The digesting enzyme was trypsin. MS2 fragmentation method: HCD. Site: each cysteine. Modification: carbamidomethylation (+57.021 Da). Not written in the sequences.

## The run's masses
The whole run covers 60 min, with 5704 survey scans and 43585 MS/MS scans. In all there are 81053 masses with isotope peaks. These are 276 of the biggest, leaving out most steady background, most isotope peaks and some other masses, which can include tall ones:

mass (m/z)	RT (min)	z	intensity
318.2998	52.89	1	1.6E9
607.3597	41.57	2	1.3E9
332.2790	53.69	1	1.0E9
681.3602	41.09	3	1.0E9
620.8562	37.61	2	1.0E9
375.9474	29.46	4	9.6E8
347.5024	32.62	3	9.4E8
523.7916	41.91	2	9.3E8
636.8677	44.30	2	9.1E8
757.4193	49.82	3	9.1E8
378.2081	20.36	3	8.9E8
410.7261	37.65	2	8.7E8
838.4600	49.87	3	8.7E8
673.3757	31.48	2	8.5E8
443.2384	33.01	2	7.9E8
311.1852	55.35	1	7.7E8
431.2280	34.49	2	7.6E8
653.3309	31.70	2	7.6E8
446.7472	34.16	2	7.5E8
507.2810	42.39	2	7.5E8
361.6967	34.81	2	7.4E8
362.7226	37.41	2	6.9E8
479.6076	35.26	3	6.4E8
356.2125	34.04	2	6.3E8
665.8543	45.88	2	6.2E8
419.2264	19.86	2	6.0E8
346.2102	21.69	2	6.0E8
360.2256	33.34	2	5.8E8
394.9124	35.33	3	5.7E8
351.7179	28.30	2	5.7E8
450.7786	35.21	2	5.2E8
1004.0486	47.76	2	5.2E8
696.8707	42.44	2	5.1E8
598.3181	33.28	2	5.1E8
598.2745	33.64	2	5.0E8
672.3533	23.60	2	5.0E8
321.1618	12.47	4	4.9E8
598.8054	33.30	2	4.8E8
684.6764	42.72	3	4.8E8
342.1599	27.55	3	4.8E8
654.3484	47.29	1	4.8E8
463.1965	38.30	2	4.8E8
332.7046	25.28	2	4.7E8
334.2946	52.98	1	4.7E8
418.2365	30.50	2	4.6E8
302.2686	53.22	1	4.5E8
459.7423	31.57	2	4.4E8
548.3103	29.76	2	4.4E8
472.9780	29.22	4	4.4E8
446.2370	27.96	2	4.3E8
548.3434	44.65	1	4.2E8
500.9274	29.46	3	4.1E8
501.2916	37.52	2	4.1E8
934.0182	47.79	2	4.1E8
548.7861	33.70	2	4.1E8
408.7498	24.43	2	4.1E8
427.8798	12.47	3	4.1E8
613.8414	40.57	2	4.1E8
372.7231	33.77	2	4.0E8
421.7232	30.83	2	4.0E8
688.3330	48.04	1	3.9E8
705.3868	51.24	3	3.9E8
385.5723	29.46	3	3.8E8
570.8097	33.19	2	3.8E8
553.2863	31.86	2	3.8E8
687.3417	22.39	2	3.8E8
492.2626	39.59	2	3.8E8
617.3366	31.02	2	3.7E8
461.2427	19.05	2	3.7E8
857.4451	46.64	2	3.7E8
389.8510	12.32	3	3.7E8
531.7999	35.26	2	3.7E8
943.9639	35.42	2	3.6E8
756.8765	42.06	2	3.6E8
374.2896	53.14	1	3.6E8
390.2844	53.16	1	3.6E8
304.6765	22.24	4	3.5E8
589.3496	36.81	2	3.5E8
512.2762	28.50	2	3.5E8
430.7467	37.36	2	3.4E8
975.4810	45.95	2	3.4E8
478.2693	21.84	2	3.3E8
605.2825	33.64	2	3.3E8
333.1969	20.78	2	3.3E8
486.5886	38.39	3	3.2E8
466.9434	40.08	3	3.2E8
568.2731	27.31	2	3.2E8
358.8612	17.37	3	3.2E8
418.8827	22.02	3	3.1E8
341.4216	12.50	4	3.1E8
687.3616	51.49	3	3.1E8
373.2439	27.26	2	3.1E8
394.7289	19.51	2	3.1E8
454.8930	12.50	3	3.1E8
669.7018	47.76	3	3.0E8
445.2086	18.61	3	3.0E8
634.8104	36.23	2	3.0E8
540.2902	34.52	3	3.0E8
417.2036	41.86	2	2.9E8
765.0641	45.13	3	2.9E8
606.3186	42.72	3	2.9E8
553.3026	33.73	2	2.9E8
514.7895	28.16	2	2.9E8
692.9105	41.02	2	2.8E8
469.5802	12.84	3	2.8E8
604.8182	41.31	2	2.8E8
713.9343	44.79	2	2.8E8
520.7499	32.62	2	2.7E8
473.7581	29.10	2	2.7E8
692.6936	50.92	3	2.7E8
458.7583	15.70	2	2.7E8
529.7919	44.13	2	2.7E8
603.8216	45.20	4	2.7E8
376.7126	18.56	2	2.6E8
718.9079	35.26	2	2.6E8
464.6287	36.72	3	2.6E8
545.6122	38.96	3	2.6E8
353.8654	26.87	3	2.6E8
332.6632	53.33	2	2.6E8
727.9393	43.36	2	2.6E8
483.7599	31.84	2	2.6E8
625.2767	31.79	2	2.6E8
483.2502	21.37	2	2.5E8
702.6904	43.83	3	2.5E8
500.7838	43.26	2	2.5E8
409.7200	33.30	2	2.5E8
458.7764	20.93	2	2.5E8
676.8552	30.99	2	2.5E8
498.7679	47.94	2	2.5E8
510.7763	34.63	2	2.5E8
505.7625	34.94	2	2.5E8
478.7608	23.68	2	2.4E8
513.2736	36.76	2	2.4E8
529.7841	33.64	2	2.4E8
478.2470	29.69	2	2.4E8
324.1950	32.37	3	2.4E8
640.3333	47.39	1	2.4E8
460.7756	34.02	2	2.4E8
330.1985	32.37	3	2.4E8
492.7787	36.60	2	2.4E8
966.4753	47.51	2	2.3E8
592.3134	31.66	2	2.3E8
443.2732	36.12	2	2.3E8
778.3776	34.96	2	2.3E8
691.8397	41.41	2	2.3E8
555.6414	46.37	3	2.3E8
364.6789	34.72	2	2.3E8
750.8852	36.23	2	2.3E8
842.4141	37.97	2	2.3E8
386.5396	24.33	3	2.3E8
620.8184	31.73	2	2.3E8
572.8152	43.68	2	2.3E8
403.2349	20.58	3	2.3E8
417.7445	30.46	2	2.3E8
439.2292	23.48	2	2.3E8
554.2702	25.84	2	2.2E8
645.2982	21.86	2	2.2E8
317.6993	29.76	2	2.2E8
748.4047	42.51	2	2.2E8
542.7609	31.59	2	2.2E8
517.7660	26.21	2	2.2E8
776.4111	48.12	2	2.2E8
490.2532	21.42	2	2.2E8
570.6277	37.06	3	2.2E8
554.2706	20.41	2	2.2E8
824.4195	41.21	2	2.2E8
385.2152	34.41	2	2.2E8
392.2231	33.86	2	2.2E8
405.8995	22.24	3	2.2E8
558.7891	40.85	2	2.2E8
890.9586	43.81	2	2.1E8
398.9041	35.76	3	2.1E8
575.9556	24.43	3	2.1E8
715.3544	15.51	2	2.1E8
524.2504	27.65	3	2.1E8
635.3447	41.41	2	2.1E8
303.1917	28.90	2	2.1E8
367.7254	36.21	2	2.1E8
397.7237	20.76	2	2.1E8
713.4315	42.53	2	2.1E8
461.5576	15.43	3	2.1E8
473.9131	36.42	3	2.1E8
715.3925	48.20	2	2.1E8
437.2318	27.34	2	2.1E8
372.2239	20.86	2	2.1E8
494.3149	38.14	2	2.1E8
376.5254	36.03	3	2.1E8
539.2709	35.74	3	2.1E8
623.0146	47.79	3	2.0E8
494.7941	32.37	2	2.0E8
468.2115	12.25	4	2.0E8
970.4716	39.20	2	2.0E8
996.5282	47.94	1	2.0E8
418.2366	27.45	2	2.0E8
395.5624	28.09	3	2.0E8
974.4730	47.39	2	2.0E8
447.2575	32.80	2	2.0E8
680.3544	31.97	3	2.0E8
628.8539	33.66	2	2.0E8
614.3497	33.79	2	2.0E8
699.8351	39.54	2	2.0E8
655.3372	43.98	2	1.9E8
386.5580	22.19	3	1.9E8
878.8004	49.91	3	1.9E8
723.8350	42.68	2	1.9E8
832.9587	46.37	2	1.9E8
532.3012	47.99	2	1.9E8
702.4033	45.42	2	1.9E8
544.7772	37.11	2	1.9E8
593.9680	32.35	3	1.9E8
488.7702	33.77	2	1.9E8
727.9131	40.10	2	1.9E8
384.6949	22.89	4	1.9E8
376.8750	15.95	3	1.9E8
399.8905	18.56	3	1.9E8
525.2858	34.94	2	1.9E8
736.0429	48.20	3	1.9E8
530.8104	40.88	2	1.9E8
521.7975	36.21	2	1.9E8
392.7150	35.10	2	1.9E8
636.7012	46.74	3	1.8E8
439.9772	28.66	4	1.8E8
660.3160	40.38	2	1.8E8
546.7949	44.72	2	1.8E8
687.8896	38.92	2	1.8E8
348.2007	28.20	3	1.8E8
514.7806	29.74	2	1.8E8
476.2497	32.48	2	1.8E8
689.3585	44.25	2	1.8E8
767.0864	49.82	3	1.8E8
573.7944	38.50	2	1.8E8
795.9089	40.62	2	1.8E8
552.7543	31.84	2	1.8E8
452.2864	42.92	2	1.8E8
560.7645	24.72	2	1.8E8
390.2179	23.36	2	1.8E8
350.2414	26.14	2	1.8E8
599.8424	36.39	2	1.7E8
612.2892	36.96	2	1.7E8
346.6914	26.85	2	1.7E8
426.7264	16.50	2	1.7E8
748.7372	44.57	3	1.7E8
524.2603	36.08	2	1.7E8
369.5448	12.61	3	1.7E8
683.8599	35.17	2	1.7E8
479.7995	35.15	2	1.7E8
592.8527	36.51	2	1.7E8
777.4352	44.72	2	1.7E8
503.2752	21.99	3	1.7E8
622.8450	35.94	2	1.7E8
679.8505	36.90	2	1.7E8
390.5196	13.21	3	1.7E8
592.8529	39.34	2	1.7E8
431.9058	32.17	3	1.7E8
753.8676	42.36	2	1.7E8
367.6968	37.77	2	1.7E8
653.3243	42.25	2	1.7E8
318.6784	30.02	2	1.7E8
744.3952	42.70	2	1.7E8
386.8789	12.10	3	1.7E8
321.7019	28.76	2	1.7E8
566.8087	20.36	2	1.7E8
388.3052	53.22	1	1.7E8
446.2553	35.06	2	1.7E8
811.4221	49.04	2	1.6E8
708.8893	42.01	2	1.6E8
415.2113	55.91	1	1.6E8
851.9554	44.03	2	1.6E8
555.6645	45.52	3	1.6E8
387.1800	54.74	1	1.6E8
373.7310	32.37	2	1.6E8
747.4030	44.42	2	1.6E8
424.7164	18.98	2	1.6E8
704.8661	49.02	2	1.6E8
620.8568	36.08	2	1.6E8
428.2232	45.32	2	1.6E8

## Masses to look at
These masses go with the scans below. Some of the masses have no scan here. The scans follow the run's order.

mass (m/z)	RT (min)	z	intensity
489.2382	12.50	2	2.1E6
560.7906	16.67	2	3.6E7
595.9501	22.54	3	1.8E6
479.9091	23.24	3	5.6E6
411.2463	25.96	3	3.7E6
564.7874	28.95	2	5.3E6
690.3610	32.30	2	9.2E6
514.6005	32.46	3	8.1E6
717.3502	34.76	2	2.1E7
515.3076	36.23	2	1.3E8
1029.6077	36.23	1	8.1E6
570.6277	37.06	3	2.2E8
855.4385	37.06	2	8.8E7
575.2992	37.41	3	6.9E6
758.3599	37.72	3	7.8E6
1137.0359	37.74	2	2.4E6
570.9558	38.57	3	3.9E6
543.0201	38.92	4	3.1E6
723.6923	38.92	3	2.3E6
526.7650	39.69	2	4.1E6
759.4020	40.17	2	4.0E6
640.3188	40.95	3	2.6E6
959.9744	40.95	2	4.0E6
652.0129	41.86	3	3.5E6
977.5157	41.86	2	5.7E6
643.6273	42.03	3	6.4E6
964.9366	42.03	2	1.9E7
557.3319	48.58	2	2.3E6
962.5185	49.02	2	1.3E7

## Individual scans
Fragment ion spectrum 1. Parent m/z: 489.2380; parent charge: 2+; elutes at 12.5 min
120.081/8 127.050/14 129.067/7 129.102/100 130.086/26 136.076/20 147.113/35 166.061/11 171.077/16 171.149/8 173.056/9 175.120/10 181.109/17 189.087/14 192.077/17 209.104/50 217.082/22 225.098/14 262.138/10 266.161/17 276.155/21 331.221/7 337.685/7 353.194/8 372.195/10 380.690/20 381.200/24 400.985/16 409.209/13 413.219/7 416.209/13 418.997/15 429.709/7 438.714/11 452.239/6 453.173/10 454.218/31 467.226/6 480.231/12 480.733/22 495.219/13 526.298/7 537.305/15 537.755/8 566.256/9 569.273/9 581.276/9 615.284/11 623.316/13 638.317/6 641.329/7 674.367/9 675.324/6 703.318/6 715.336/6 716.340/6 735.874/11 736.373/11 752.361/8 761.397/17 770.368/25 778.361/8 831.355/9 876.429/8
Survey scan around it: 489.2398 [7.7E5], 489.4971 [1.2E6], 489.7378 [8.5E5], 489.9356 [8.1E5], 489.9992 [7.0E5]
Fragment ions:
147.113: y1 +K
262.138: y2 +D
409.209: y3 +F
537.305: y4 +K
674.367: y5 +H
337.685: y5++
761.397: y6 +S
381.200: y6++
876.429: y7 +D
438.714: y7++
217.082: b2 +TD
569.273: b5 +SHK
716.340: b6 +F
831.355: b7 +D
129.102: y1-H2O
130.086: y1-NH3
372.195: y6-H2O++
429.709: y7-H2O++
189.087: a2
480.231: parent-H2O++
480.733: parent-NH3++
353.194: internal SHK
120.081: Imm-F
Sequence: TDSHKFDK, 99%

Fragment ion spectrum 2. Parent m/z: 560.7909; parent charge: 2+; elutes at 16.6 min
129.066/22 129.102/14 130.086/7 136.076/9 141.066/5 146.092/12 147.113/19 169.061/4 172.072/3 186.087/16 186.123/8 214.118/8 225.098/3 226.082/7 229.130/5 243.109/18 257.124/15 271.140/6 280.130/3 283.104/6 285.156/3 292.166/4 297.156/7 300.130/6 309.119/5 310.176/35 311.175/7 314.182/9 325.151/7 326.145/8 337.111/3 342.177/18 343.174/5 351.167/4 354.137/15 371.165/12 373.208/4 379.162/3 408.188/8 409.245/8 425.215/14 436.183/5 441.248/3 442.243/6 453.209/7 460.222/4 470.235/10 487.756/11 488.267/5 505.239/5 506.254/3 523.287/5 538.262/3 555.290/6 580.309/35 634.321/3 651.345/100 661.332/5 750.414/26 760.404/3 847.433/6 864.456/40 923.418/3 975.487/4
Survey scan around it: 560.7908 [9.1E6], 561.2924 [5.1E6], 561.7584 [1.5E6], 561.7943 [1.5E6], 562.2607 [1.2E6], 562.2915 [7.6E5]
Fragment ions:
147.113: y1 +K
310.176: y2 +Y
409.245: y3 +V
523.287: y4 +N
580.309: y5 +G
651.345: y6 +A
750.414: y7 +V
864.456: y8 +N
129.066: b2 +AG
257.124: b3 +Q
371.165: b4 +N
470.235: b5 +V
129.102: y1-H2O
130.086: y1-NH3
292.166: y2-H2O
634.321: y6-NH3
847.433: y8-NH3
975.487: y9-NH3
354.137: b4-NH3
453.209: b5-NH3
229.130: a3
343.174: a4
442.243: a5
172.072: internal GN
186.087: internal GQ
186.123: internal NV-CO
214.118: internal NV
243.109: internal QN
271.140: internal GNV
285.156: internal NVA
300.130: internal GQN
342.177: internal QNV
136.076: Imm-Y
Sequence: AGQNVAGNVYK, 99%

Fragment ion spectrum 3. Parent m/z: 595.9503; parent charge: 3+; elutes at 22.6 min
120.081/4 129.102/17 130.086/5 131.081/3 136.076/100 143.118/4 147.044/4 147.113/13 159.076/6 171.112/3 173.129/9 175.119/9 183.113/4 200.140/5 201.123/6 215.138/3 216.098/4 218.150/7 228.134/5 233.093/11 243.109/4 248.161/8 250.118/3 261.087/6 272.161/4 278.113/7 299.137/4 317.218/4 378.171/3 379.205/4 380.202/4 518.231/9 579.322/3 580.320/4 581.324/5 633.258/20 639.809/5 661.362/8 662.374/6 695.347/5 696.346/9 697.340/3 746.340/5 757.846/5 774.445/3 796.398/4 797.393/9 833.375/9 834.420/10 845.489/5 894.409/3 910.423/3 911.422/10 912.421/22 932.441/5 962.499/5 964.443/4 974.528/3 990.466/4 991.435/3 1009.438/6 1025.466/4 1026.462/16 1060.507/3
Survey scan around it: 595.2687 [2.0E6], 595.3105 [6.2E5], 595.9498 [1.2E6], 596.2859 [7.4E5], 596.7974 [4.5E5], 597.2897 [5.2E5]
Fragment ions:
175.119: y1 +R
518.231: y5
633.258: y6 +N[+0.9840]
746.340: y7 +I
833.375: y8 +S
932.441: y9 +V
1060.507: y10 +Q
757.846: y14++
159.076: b2 +TG
272.161: b3 +L
131.081: a2
Sequence: TGLTTDHQVSIN[+0.9840]GGNDR, 99%

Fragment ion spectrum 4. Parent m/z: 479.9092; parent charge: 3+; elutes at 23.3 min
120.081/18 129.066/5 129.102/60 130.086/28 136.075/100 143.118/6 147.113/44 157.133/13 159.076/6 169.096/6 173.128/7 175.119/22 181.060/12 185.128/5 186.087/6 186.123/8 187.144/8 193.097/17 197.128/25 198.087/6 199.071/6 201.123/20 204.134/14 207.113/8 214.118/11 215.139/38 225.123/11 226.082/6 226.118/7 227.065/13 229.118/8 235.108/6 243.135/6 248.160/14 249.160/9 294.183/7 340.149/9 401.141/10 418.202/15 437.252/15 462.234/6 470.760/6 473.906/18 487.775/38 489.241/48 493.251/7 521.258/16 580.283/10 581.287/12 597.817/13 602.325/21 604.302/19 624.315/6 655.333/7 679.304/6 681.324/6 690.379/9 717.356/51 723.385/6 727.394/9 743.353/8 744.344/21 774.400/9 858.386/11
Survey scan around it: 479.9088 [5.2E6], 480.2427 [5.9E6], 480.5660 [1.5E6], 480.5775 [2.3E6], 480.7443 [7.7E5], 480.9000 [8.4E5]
Fragment ions:
147.113: y1 +K
248.160: y2 +T
437.252: y7++
487.775: y8++ +T
597.817: y10++ +GY
655.333: y11++ +D
129.102: y1-H2O
130.086: y1-NH3
226.082: b2-H2O
227.065: b2-NH3
521.258: b9-H2O++
473.906: parent-H2O+++
136.075: Imm-Y
Sequence: QDGYTLRPQMTK, 99%

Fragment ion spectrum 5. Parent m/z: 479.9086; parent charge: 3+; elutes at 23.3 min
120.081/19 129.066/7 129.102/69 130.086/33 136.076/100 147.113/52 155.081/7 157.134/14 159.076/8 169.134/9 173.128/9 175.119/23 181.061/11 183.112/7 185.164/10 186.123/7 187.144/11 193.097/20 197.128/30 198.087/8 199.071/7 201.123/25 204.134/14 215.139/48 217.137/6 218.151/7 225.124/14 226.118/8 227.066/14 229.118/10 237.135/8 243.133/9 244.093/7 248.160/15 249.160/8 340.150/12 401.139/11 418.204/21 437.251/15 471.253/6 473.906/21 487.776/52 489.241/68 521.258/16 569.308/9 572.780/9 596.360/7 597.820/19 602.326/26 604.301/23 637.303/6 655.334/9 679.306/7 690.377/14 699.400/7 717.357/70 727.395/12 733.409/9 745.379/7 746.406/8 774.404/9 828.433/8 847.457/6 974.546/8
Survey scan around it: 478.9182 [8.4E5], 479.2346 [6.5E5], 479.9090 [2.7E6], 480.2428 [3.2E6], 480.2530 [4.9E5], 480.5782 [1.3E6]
Same precursor as scan 4 and at about the same time. The peaks in common include that scan's y1, y2, y7++, y8++, y10++ and y11++.
Fragment ions:
147.113: y1 +K
248.160: y2 +T
437.251: y7++
974.546: y8 +T
487.776: y8++
569.308: y9++ +Y
597.820: y10++ +G
655.334: y11++ +D
244.093: b2 +QD
129.102: y1-H2O
130.086: y1-NH3
227.066: b2-NH3
521.258: b9-H2O++
637.303: b11-H2O++
473.906: parent-H2O+++
187.144: internal TL-CO
197.128: internal TL-H2O
215.139: internal TL
226.118: internal PQ
136.076: Imm-Y
Sequence: QDGYTLRPQMTK, 99%

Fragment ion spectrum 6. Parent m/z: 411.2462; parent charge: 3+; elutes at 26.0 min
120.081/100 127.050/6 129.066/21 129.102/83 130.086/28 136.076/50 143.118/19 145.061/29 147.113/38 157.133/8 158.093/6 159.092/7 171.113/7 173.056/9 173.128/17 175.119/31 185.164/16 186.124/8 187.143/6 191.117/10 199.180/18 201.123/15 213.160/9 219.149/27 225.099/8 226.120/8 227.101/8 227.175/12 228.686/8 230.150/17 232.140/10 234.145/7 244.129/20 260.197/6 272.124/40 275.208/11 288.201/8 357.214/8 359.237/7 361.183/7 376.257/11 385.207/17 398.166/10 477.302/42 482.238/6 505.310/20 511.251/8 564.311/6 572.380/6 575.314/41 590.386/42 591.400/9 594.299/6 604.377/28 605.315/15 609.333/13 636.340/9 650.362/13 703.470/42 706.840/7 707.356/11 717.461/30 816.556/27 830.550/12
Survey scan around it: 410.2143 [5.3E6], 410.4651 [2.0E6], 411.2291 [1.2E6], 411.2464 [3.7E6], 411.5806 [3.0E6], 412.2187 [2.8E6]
Fragment ions:
147.113: y1 +K
275.208: y2 +K
376.257: y3 +T
477.302: y4 +T
590.386: y5 +I
703.470: y6 +I
816.556: y7 +I
145.061: b2 +GS
129.102: y1-H2O
130.086: y1-NH3
230.150: y4-H2O++
572.380: y5-H2O
127.050: b2-H2O
398.166: b5-H2O
511.251: b6-H2O
272.124: internal N[+0.9840]GV
385.207: internal N[+0.9840]GVI
Sequence: GSN[+0.9840]GVIIITTKK, 95%

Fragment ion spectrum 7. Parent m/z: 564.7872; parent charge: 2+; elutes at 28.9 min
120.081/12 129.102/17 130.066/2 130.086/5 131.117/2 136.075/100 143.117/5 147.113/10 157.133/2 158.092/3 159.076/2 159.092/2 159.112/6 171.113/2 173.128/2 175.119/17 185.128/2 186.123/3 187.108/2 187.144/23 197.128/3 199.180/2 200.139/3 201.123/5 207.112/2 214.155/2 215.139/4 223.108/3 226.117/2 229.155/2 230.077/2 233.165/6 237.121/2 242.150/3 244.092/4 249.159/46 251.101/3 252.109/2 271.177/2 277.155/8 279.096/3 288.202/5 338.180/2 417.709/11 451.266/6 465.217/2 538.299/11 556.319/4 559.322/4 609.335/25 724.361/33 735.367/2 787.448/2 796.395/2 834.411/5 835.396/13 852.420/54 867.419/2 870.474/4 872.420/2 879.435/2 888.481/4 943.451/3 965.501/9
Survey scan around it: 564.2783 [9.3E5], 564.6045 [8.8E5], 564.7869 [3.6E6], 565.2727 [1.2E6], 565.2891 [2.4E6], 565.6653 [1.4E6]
Fragment ions:
175.119: y1 +R
288.202: y2 +I
451.266: y3 +Y
538.299: y4 +S
609.335: y5 +A
724.361: y6 +D
852.420: y7 +Q
965.501: y8 +L
277.155: b2 +YL
158.092: y1-NH3
271.177: y2-NH3
834.411: y7-H2O
835.396: y7-NH3
417.709: y7-H2O++
249.159: a2
159.076: internal AS
214.155: internal LQ-CO
223.108: internal SY-CO
242.150: internal LQ
244.092: internal QD
251.101: internal SY
136.075: Imm-Y
Sequence: YLQDASYIR, 99%

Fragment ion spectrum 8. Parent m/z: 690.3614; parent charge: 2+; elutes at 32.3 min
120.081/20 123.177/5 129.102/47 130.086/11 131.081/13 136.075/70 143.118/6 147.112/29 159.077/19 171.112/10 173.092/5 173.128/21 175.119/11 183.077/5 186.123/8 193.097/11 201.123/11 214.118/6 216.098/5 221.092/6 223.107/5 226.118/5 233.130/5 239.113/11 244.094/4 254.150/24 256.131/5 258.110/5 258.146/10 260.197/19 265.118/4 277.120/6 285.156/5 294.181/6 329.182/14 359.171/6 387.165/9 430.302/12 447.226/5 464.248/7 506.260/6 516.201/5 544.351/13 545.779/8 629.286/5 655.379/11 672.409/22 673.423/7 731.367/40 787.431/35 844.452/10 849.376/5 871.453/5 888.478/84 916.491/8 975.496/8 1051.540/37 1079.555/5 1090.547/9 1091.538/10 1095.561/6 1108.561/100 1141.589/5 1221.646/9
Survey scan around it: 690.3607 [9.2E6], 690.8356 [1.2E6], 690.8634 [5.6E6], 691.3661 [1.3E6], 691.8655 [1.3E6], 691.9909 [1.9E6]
Fragment ions:
147.112: y1 +K
260.197: y2 +I
430.302: y4 +GI
787.431: y7 +NNE
888.478: y8 +T
1051.540: y9 +Y
1108.561: y10 +G
1221.646: y11 +L
159.077: b2 +AS
329.182: b4 +LG
129.102: y1-H2O
130.086: y1-NH3
655.379: y6-H2O
871.453: y8-NH3
1090.547: y10-H2O
1091.538: y10-NH3
545.779: y10-H2O++
254.150: b3-H2O
131.081: a2
143.118: internal LG-CO
171.112: internal LG
173.128: internal SL-CO
193.097: internal GY-CO
201.123: internal SL
216.098: internal TN
221.092: internal GY
244.094: internal NE
258.146: internal SLG
265.118: internal YT
136.075: Imm-Y
Sequence: ASLGYTNNEGIIK, 98%

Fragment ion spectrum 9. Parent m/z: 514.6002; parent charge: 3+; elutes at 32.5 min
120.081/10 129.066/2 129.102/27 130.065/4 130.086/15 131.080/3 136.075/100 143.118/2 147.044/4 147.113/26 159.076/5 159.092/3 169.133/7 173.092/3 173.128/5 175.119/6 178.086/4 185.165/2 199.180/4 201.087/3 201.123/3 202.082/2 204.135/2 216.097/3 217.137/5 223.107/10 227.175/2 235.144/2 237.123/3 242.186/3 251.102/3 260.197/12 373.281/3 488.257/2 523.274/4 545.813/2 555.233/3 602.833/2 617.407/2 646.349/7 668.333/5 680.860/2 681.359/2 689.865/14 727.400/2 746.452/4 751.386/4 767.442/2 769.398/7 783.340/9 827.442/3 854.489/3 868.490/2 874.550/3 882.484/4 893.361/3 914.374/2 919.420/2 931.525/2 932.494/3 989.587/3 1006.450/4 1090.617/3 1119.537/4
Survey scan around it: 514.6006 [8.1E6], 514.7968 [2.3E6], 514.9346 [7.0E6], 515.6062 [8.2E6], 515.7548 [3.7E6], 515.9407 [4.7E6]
Fragment ions:
147.113: y1 +K
260.197: y2 +L
373.281: y3 +L
617.407: y5 +ML
746.452: y6 +E
874.550: y7 +K
1090.617: y9 +TD
545.813: y9++
602.833: y10++ +N
646.349: y11++ +S
689.865: y12++ +S
251.102: b2 +YS
129.102: y1-H2O
130.086: y1-NH3
242.186: y2-H2O
680.860: y12-H2O++
223.107: a2
199.180: internal LL-CO
202.082: internal SN
216.097: internal NT
227.175: internal LL
136.075: Imm-Y
681.359: y12-H2O++ isotope
Sequence: YSSNTDKEMLLLK, 99%

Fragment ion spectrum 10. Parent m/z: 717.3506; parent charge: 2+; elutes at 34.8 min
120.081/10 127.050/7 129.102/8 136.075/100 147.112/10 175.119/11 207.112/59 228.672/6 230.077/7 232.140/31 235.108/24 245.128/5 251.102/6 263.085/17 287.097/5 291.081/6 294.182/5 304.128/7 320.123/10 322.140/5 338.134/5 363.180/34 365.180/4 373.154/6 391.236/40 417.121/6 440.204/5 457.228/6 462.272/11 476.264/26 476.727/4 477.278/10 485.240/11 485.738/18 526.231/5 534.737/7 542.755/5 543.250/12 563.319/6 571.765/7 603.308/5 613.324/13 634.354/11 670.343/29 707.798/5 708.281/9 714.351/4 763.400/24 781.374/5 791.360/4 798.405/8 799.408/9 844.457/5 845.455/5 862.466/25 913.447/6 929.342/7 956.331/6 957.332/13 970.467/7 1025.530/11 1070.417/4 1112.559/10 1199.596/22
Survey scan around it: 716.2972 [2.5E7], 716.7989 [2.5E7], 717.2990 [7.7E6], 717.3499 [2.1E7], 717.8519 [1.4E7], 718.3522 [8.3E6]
Fragment ions:
147.112: y1 +K
294.182: y2 +F
391.236: y3 +P
462.272: y4 +A
563.319: y5 +T
634.354: y6 +A
763.400: y7 +E
862.466: y8 +V
1025.530: y9 +Y
1112.559: y10 +S
1199.596: y11 +S
235.108: b2 +AY
322.140: b3 +S
129.102: y1-H2O
844.457: y8-H2O
304.128: b3-H2O
207.112: a2
245.128: internal PF
251.102: internal YS
320.123: internal YSS-H2O
338.134: internal YSS
120.081: Imm-F
136.075: Imm-Y
845.455: y8-H2O isotope
Sequence: AYSSYVEATAPFK, 99%

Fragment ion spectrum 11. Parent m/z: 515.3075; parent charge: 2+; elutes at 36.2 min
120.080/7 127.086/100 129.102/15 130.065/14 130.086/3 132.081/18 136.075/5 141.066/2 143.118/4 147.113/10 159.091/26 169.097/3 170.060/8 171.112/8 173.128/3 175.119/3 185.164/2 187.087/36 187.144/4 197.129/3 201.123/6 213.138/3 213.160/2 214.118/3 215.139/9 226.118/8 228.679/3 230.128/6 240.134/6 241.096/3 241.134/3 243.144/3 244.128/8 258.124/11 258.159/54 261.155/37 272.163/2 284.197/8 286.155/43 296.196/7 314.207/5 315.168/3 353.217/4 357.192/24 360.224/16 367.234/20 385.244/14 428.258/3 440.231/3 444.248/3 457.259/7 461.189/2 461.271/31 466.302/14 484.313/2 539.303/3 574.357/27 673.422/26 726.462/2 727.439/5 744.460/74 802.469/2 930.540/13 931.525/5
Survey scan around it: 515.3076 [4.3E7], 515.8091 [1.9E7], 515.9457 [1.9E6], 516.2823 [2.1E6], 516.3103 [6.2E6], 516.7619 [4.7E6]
Fragment ions:
147.113: y1 +K
261.155: y2 +N
360.224: y3 +V
461.271: y4 +T
574.357: y5 +I
673.422: y6 +V
744.460: y7 +A
930.540: y8 +W
286.155: b2 +VW
357.192: b3 +A
129.102: y1-H2O
130.086: y1-NH3
243.144: y2-H2O
244.128: y2-NH3
444.248: y4-NH3
727.439: y7-NH3
457.259: y8-NH3++
258.159: a2
143.118: internal AV-CO
171.112: internal AV
173.128: internal TV-CO
185.164: internal VI-CO
187.144: internal IT-CO
197.129: internal IT-H2O
201.123: internal TV
213.160: internal VI
214.118: internal VN
215.139: internal IT
230.128: internal WA-CO
258.124: internal WA
284.197: internal AVI
296.196: internal VIT-H2O
314.207: internal VIT
315.168: internal TVN
385.244: internal AVIT
159.091: Imm-W
Sequence: VWAVITVNK, 99%

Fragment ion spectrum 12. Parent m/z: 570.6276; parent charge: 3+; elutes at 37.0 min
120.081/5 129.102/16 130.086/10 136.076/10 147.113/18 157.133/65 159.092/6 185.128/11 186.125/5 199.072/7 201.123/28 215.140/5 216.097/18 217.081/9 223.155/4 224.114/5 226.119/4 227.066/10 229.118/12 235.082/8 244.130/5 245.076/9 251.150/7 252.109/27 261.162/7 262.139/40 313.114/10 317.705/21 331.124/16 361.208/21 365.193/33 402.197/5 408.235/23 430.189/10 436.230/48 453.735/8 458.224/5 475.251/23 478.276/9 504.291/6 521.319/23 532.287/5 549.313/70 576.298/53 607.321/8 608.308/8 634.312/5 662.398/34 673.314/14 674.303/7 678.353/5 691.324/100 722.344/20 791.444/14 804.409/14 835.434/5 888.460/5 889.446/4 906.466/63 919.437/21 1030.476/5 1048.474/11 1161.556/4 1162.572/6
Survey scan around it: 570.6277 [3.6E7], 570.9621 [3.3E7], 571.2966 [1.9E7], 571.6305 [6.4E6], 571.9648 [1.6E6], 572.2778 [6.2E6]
Fragment ions:
147.113: y1 +K
262.139: y2 +D
361.208: y3 +V
475.251: y4 +N
576.298: y5 +T
691.324: y6 +D
804.409: y7 +L
919.437: y8 +D
1048.474: y9 +E
1161.556: y10 +L
185.128: b2 +AI
436.230: b4 +NH
549.313: b5 +I
662.398: b6 +L
791.444: b7 +E
906.466: b8 +D
453.735: b8++
129.102: y1-H2O
130.086: y1-NH3
244.130: y2-H2O
458.224: y4-NH3
673.314: y6-H2O
674.303: y6-NH3
1030.476: y9-H2O
532.287: b5-NH3
888.460: b8-H2O
889.446: b8-NH3
157.133: a2
408.235: a4
521.319: a5
199.072: internal DT-H2O
201.123: internal DL-CO
216.097: internal TN
217.081: internal DT
223.155: internal HI-CO
224.114: internal NH-CO
227.066: internal ED-H2O
229.118: internal DL
245.076: internal ED
251.150: internal HI
252.109: internal NH
313.114: internal DTN-H2O
331.124: internal DTN
365.193: internal INH
430.189: internal DTNV
478.276: internal INHI
Sequence: AINHILEDLDTNVDK, 99%

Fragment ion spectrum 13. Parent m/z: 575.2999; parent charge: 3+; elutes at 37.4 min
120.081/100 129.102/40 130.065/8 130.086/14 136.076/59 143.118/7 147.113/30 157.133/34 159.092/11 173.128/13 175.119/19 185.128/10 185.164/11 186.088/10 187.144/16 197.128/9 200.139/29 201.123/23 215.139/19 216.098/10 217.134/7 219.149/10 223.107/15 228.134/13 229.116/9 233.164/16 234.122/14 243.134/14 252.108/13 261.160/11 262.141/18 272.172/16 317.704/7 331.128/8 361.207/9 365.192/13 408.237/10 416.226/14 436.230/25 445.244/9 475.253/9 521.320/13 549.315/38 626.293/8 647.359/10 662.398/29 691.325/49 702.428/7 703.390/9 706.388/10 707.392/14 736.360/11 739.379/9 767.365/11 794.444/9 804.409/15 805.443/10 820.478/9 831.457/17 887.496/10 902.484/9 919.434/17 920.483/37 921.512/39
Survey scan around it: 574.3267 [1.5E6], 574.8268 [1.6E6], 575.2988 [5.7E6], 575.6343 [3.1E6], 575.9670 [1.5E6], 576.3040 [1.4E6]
Against scan 12, this peptide measures about 14.02 Da heavier. Shared peaks include scan 12's b6, y1, y2, y3, y4, y6, y7 and y8. Shifted by that mass: scan 12's b8 to 920.483.
Fragment ions:
147.113: y1 +K
262.141: y2 +D
361.207: y3 +V
475.253: y4 +N
691.325: y6 +DT
804.409: y7 +L
919.434: y8 +D
185.128: b2 +AI
436.230: b4 +NH
549.315: b5 +I
662.398: b6 +L
920.483: b8 +E[+14.0157]D
129.102: y1-H2O
130.086: y1-NH3
157.133: a2
408.237: a4
521.320: a5
365.192: internal INH
Sequence: AINHILE[+14.0157]DLDTNVDK, 85%; alternatively another sequence or form, 15%

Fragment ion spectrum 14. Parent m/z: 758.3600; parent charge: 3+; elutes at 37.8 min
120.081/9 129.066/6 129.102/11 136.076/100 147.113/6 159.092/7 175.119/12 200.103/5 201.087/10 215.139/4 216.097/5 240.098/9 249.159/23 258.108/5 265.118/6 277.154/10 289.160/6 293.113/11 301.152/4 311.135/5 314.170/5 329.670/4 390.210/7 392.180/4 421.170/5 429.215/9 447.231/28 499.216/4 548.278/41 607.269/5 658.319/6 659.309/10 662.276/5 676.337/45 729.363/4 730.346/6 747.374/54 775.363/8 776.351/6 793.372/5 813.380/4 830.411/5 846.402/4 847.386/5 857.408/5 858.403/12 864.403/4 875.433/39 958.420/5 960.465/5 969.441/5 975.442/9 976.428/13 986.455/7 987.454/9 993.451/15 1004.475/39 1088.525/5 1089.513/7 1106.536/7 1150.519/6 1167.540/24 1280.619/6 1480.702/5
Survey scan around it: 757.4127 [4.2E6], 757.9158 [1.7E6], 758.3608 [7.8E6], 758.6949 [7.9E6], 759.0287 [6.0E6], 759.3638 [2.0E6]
Fragment ions:
175.119: y1 +R
289.160: y2 +N
390.210: y3 +T
447.231: y4 +G
548.278: y5 +T
676.337: y6 +Q
747.374: y7 +A
875.433: y8 +Q
1004.475: y9 +E
1167.540: y10 +Y
1280.619: y11 +L
1480.702: y13 +AE
277.154: b2 +IY
392.180: b3 +D
607.269: b5 +NT
793.372: b7 +SV
864.403: b8 +A
993.451: b9 +E
1106.536: b10 +L
659.309: y6-NH3
329.670: y6-H2O++
729.363: y7-H2O
730.346: y7-NH3
858.403: y8-NH3
986.455: y9-H2O
987.454: y9-NH3
1150.519: y10-NH3
775.363: b7-H2O
776.351: b7-NH3
846.402: b8-H2O
847.386: b8-NH3
975.442: b9-H2O
976.428: b9-NH3
1088.525: b10-H2O
1089.513: b10-NH3
249.159: a2
200.103: internal QA
201.087: internal AE
216.097: internal NT
240.098: internal EQ-H2O
258.108: internal EQ
265.118: internal YE-CO
293.113: internal YE
301.152: internal AQT
314.170: internal AEL
421.170: internal YEQ
136.076: Imm-Y
Sequence: IYDNTSVAELYEQAQTGTNR, 99%

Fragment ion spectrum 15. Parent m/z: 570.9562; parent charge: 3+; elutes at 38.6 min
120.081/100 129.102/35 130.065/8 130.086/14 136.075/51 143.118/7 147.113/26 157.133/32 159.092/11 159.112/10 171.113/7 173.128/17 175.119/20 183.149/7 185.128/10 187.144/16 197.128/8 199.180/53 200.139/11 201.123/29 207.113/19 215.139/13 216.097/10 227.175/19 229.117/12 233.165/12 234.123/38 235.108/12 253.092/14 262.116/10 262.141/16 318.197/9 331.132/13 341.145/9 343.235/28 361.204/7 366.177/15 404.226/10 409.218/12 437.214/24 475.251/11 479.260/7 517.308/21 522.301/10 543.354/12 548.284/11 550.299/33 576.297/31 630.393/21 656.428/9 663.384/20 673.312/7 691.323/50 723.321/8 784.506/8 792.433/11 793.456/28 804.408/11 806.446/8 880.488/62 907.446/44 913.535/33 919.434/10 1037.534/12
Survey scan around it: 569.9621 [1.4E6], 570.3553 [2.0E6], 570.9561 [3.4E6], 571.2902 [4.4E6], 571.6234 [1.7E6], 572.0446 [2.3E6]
Against scan 12, this peptide measures about 0.99 Da heavier. Shared peaks include that scan's y1, y2, y3, y4, y5, y6, y7 and y8. Shifted by that mass: that scan's b4 to 437.214, b5 to 550.299, b6 to 663.384, b7 to 792.433, b8 to 907.446.
Fragment ions:
147.113: y1 +K
262.141: y2 +D
361.204: y3 +V
475.251: y4 +N
576.297: y5 +T
691.323: y6 +D
804.408: y7 +L
919.434: y8 +D
185.128: b2 +AI
437.214: b4 +N[+0.9840]H
550.299: b5 +I
663.384: b6 +L
792.433: b7 +E
907.446: b8 +D
129.102: y1-H2O
130.086: y1-NH3
673.312: y6-H2O
157.133: a2
409.218: a4
522.301: a5
366.177: internal IN[+0.9840]H
479.260: internal IN[+0.9840]HI
Sequence: AIN[+0.9840]HILEDLDTNVDK, 95%

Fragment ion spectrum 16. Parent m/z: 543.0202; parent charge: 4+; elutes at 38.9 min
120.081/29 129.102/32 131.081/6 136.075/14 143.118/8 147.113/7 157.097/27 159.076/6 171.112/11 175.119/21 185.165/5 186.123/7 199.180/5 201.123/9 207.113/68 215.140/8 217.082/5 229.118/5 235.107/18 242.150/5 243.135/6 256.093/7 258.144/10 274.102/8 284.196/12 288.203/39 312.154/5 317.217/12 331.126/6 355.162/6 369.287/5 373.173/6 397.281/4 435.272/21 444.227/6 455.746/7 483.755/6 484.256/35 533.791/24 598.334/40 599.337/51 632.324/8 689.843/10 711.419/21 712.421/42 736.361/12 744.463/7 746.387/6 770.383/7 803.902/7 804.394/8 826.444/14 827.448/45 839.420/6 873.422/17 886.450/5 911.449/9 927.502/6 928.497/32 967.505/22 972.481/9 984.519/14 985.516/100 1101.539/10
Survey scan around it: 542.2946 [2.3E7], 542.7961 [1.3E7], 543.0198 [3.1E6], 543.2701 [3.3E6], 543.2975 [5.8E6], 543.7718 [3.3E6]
Fragment ions:
175.119: y1 +R
288.203: y2 +L
736.361: y6
873.422: y7 +H
972.481: y8 +V
632.324: y10++ +YK
689.843: y11++ +D
746.387: y12++ +I
803.902: y13++ +D
839.420: y14++ +A
911.449: y16++ +GS
235.107: b2 +SF
207.113: a2
256.093: internal SAD-H2O
258.144: internal IGS
274.102: internal SAD
331.126: internal GSAD
120.081: Imm-F
136.075: Imm-Y
Sequence: SFIGSADIDYKVHGFEDLR, 99%

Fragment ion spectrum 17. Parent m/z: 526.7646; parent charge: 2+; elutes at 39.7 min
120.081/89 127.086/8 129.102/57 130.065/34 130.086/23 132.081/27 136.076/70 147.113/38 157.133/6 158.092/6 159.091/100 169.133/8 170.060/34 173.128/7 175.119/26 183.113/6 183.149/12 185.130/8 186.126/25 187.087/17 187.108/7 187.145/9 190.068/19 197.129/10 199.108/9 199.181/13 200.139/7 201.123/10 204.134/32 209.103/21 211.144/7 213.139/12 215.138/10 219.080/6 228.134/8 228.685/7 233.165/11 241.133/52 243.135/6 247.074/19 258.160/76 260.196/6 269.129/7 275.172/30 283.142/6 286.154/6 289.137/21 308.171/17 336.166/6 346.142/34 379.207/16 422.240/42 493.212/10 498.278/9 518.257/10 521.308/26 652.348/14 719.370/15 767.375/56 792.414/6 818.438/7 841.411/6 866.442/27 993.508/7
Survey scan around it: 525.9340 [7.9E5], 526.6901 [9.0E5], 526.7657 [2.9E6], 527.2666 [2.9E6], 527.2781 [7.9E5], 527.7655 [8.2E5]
Fragment ions:
147.113: y1 +K
204.134: y2 +G
275.172: y3 +A
422.240: y4 +F
521.308: y5 +V
652.348: y6 +M
767.375: y7 +D
866.442: y8 +V
286.154: b2 +WV
129.102: y1-H2O
130.086: y1-NH3
187.108: y2-NH3
258.160: a2
518.257: parent-NH3++
219.080: internal DM-CO
247.074: internal DM
346.142: internal VDM
493.212: internal DMVF
120.081: Imm-F
159.091: Imm-W
Sequence: WVDMVFAGK, 99%

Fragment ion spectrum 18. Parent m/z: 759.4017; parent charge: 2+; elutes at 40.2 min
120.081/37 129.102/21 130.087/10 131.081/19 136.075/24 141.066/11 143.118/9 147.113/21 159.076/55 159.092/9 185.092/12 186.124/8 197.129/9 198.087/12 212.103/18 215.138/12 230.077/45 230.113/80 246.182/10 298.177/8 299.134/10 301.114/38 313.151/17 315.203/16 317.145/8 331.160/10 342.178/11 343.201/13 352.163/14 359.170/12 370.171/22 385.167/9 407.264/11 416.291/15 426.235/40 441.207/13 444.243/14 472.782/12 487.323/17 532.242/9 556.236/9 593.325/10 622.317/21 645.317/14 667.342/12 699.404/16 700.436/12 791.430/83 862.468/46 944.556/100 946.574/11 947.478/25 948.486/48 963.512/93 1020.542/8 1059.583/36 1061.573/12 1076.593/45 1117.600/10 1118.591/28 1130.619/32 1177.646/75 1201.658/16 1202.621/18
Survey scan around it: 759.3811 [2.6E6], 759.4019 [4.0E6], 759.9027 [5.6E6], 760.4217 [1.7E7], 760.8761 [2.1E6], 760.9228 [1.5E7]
Fragment ions:
147.113: y1 +K
246.182: y2 +V
416.291: y4 +GI
487.323: y5 +A
700.436: y7 +NV
944.556: y9 +PF
472.782: y9++
1059.583: y10 +D
1130.619: y11 +A
1201.658: y12 +A
159.076: b2 +GT
317.145: b4 +GT
129.102: y1-H2O
130.087: y1-NH3
141.066: b2-H2O
198.087: b3-H2O
299.134: b4-H2O
370.171: b5-H2O
441.207: b6-H2O
556.236: b7-H2O
131.081: a2
212.103: internal GTA-H2O
230.113: internal GTA
331.160: internal TGTA
342.178: internal NVAG
359.170: internal PFN
120.081: Imm-F
Sequence: GTGTAADPFNVAGIVK, 99%

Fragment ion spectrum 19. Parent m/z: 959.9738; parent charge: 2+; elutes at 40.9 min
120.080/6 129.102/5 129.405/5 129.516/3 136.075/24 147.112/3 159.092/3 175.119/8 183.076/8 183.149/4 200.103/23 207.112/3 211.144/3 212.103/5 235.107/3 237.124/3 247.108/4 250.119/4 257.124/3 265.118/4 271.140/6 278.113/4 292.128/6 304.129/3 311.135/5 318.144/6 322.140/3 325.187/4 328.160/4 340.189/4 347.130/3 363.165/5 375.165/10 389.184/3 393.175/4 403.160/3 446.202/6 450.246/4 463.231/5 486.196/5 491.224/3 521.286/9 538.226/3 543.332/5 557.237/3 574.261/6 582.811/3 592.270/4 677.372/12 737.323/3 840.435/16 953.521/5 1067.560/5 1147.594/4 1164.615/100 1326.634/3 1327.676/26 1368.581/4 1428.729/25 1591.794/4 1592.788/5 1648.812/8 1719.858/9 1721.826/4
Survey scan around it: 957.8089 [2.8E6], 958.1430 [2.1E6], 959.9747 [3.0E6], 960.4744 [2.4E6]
Fragment ions:
175.119: y1 +R
450.246: y3 +FQ
521.286: y4 +A
677.372: y6 +GV
840.435: y7 +Y
953.521: y8 +I
1067.560: y9 +N
1164.615: y10 +P
582.811: y10++
1327.676: y11 +Y
1428.729: y12 +T
1591.794: y13 +Y
1648.812: y14 +G
1719.858: y15 +A
200.103: b2 +AQ
271.140: b3 +A
328.160: b4 +G
491.224: b5 +Y
592.270: b6 +T
1147.594: y10-NH3
183.076: b2-NH3
311.135: b4-NH3
574.261: b6-H2O
737.323: b7-H2O
463.231: a5
212.103: internal PN
237.124: internal YT-CO
247.108: internal YT-H2O
257.124: internal QAG
265.118: internal YT
292.128: internal AGY
304.129: internal GYT-H2O
322.140: internal GYT
325.187: internal PNI
375.165: internal YPN
393.175: internal AGYT
120.080: Imm-F
136.075: Imm-Y
1592.788: y13 isotope
Sequence: AQAGYTYPNIYGVAFQR, 99%

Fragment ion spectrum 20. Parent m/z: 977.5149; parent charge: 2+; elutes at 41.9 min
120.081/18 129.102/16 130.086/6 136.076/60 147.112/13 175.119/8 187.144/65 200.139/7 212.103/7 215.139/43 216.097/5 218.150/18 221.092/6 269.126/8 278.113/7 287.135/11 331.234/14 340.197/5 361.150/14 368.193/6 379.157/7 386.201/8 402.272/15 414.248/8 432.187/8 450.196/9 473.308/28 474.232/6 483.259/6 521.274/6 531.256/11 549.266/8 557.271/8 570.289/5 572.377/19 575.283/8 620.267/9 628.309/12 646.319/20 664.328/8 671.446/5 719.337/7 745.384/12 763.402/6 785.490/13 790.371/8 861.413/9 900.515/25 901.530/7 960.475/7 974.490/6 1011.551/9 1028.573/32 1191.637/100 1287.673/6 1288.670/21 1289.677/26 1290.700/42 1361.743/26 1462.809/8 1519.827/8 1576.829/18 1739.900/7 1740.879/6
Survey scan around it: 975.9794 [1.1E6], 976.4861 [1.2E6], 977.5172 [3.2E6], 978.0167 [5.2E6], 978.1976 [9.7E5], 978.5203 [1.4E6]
Fragment ions:
147.112: y1 +K
218.150: y2 +A
331.234: y3 +L
402.272: y4 +A
473.308: y5 +A
572.377: y6 +V
671.446: y7 +V
785.490: y8 +N
900.515: y9 +D
1028.573: y10 +Q
1191.637: y11 +Y
1290.700: y12 +V
1361.743: y13 +A
1519.827: y15 +GT
1576.829: y16 +G
1739.900: y17 +Y
215.139: b2 +TL
664.328: b7
763.402: b8 +V
129.102: y1-H2O
130.086: y1-NH3
200.139: y2-H2O
1011.551: y10-NH3
474.232: b5-H2O
575.283: b6-H2O
646.319: b7-H2O
745.384: b8-H2O
187.144: a2
216.097: internal GGT
221.092: internal YG
278.113: internal YGG
287.135: internal GGTA
136.076: Imm-Y
Sequence: TLYGGTAVYQDNVVAALAK, 99%

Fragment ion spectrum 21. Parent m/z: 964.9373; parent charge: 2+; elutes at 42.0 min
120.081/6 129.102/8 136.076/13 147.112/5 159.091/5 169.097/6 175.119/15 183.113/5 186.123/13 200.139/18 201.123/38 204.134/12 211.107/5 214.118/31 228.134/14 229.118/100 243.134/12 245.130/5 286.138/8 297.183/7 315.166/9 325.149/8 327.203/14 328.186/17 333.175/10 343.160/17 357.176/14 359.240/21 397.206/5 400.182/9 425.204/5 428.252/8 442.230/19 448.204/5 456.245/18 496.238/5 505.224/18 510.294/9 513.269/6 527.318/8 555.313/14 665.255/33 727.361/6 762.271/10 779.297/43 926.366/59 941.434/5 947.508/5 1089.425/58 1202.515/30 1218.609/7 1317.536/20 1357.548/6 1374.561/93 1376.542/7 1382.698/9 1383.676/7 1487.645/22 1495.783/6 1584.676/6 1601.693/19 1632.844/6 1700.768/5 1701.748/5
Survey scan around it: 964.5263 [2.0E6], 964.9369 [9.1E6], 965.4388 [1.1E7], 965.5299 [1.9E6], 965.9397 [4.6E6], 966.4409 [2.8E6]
Fragment ions:
147.112: y1 +K
204.134: y2 +G
333.175: y3 +E
448.204: y4 +D
505.224: y5 +G
665.255: y6 +C
779.297: y7 +N
926.366: y8 +F
1089.425: y9 +Y
1202.515: y10 +L
1317.536: y11 +D
1374.561: y12 +G
1487.645: y13 +L
1601.693: y14 +N
1700.768: y15 +V
229.118: b2 +VE
328.186: b3 +V
442.230: b4 +N
555.313: b5 +L
727.361: b7 +GD
129.102: y1-H2O
186.123: y2-H2O
315.166: y3-H2O
762.271: y7-NH3
1584.676: y14-NH3
211.107: b2-H2O
425.204: b4-NH3
201.123: a2
527.318: a5
200.139: internal NL-CO
214.118: internal VN
228.134: internal NL
286.138: internal LGD
325.149: internal EVN-H2O
327.203: internal VNL
343.160: internal EVN
400.182: internal NLGD
456.245: internal EVNL
120.081: Imm-F
136.076: Imm-Y
Sequence: VEVNLGDLYFNCGDEGK, 99%

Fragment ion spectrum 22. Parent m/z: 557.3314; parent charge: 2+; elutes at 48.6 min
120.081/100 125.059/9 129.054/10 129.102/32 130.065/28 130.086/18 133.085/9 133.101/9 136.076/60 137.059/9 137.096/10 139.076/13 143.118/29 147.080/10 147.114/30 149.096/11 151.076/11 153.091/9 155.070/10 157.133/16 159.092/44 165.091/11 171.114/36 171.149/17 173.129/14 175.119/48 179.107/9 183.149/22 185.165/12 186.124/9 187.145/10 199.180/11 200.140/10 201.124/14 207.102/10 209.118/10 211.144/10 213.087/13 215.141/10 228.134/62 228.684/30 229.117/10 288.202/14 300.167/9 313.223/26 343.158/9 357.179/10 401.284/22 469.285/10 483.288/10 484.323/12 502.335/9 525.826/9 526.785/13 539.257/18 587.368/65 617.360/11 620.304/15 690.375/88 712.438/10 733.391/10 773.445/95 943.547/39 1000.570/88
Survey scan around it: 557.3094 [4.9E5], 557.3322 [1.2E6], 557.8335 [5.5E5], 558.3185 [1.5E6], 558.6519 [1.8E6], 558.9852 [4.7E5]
Fragment ions:
175.119: y1 +R
288.202: y2 +L
401.284: y3 +L
587.368: y4 +W
773.445: y5 +W
943.547: y7 +GL
1000.570: y8 +G
171.114: b2 +LG
228.134: b3 +G
143.118: a2
200.140: a3
159.092: Imm-W
Sequence: LGGLWWLLR, 99%

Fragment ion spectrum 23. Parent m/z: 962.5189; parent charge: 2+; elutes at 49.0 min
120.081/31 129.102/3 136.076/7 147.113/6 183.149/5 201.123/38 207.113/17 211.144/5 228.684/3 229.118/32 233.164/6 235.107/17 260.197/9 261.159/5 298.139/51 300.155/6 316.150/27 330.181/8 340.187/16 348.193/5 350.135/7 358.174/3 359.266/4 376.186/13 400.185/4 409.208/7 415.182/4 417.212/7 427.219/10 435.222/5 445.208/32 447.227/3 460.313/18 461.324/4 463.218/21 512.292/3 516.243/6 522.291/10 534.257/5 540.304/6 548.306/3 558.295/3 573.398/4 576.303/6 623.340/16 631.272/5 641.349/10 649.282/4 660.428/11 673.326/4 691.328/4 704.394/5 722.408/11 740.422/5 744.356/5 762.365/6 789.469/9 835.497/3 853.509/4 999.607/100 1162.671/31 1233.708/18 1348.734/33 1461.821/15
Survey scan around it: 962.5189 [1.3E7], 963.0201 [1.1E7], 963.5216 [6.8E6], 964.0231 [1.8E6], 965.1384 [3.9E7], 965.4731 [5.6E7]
Fragment ions:
147.113: y1 +K
260.197: y2 +L
359.266: y3 +V
460.313: y4 +T
573.398: y5 +I
660.428: y6 +S
789.469: y7 +E
999.607: y9 +PI
1162.671: y10 +Y
1233.708: y11 +A
1348.734: y12 +D
1461.821: y13 +L
229.118: b2 +DL
316.150: b3 +S
463.218: b4 +F
576.303: b5 +L
691.328: b6 +D
762.365: b7 +A
129.102: y1-H2O
722.408: y13-H2O++
298.139: b3-H2O
445.208: b4-H2O
558.295: b5-H2O
744.356: b7-H2O
201.123: a2
435.222: a4
548.306: a5
183.149: internal PI-CO
207.113: internal SF-CO
211.144: internal PI
233.164: internal FL-CO
235.107: internal SF
261.159: internal FL
300.155: internal LDA
330.181: internal LSF-H2O
340.187: internal PIE
348.193: internal LSF
350.135: internal DAY
376.186: internal FLD
427.219: internal PIES
447.227: internal FLDA
540.304: internal PIESI
641.349: internal PIESIT
120.081: Imm-F
136.076: Imm-Y
Sequence: DLSFLDAYPIESITVLK, 99%

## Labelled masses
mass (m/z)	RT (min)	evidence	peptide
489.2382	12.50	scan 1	TDSHKFDK
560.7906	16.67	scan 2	AGQNVAGNVYK
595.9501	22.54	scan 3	TGLTTDHQVSIN[+0.9840]GGNDR
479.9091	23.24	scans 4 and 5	QDGYTLRPQMTK
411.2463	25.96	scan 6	GSN[+0.9840]GVIIITTKK
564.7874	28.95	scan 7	YLQDASYIR
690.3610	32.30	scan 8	ASLGYTNNEGIIK
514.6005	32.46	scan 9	YSSNTDKEMLLLK
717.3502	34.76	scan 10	AYSSYVEATAPFK
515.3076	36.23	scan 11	VWAVITVNK
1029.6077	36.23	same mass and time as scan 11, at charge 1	VWAVITVNK
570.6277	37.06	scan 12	AINHILEDLDTNVDK
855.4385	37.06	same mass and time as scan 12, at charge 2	AINHILEDLDTNVDK
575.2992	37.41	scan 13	AINHILE[+14.0157]DLDTNVDK
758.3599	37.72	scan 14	IYDNTSVAELYEQAQTGTNR
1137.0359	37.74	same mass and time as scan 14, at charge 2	IYDNTSVAELYEQAQTGTNR
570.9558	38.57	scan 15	AIN[+0.9840]HILEDLDTNVDK
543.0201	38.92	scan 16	SFIGSADIDYKVHGFEDLR
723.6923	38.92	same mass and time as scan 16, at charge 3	SFIGSADIDYKVHGFEDLR
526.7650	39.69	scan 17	WVDMVFAGK
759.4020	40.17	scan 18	GTGTAADPFNVAGIVK
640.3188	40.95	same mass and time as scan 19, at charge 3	AQAGYTYPNIYGVAFQR
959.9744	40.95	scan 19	AQAGYTYPNIYGVAFQR
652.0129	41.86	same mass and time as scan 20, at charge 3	TLYGGTAVYQDNVVAALAK
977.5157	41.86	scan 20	TLYGGTAVYQDNVVAALAK
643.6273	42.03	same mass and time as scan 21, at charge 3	VEVNLGDLYFNCGDEGK
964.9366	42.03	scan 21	VEVNLGDLYFNCGDEGK
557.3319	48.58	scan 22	LGGLWWLLR
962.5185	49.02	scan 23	DLSFLDAYPIESITVLK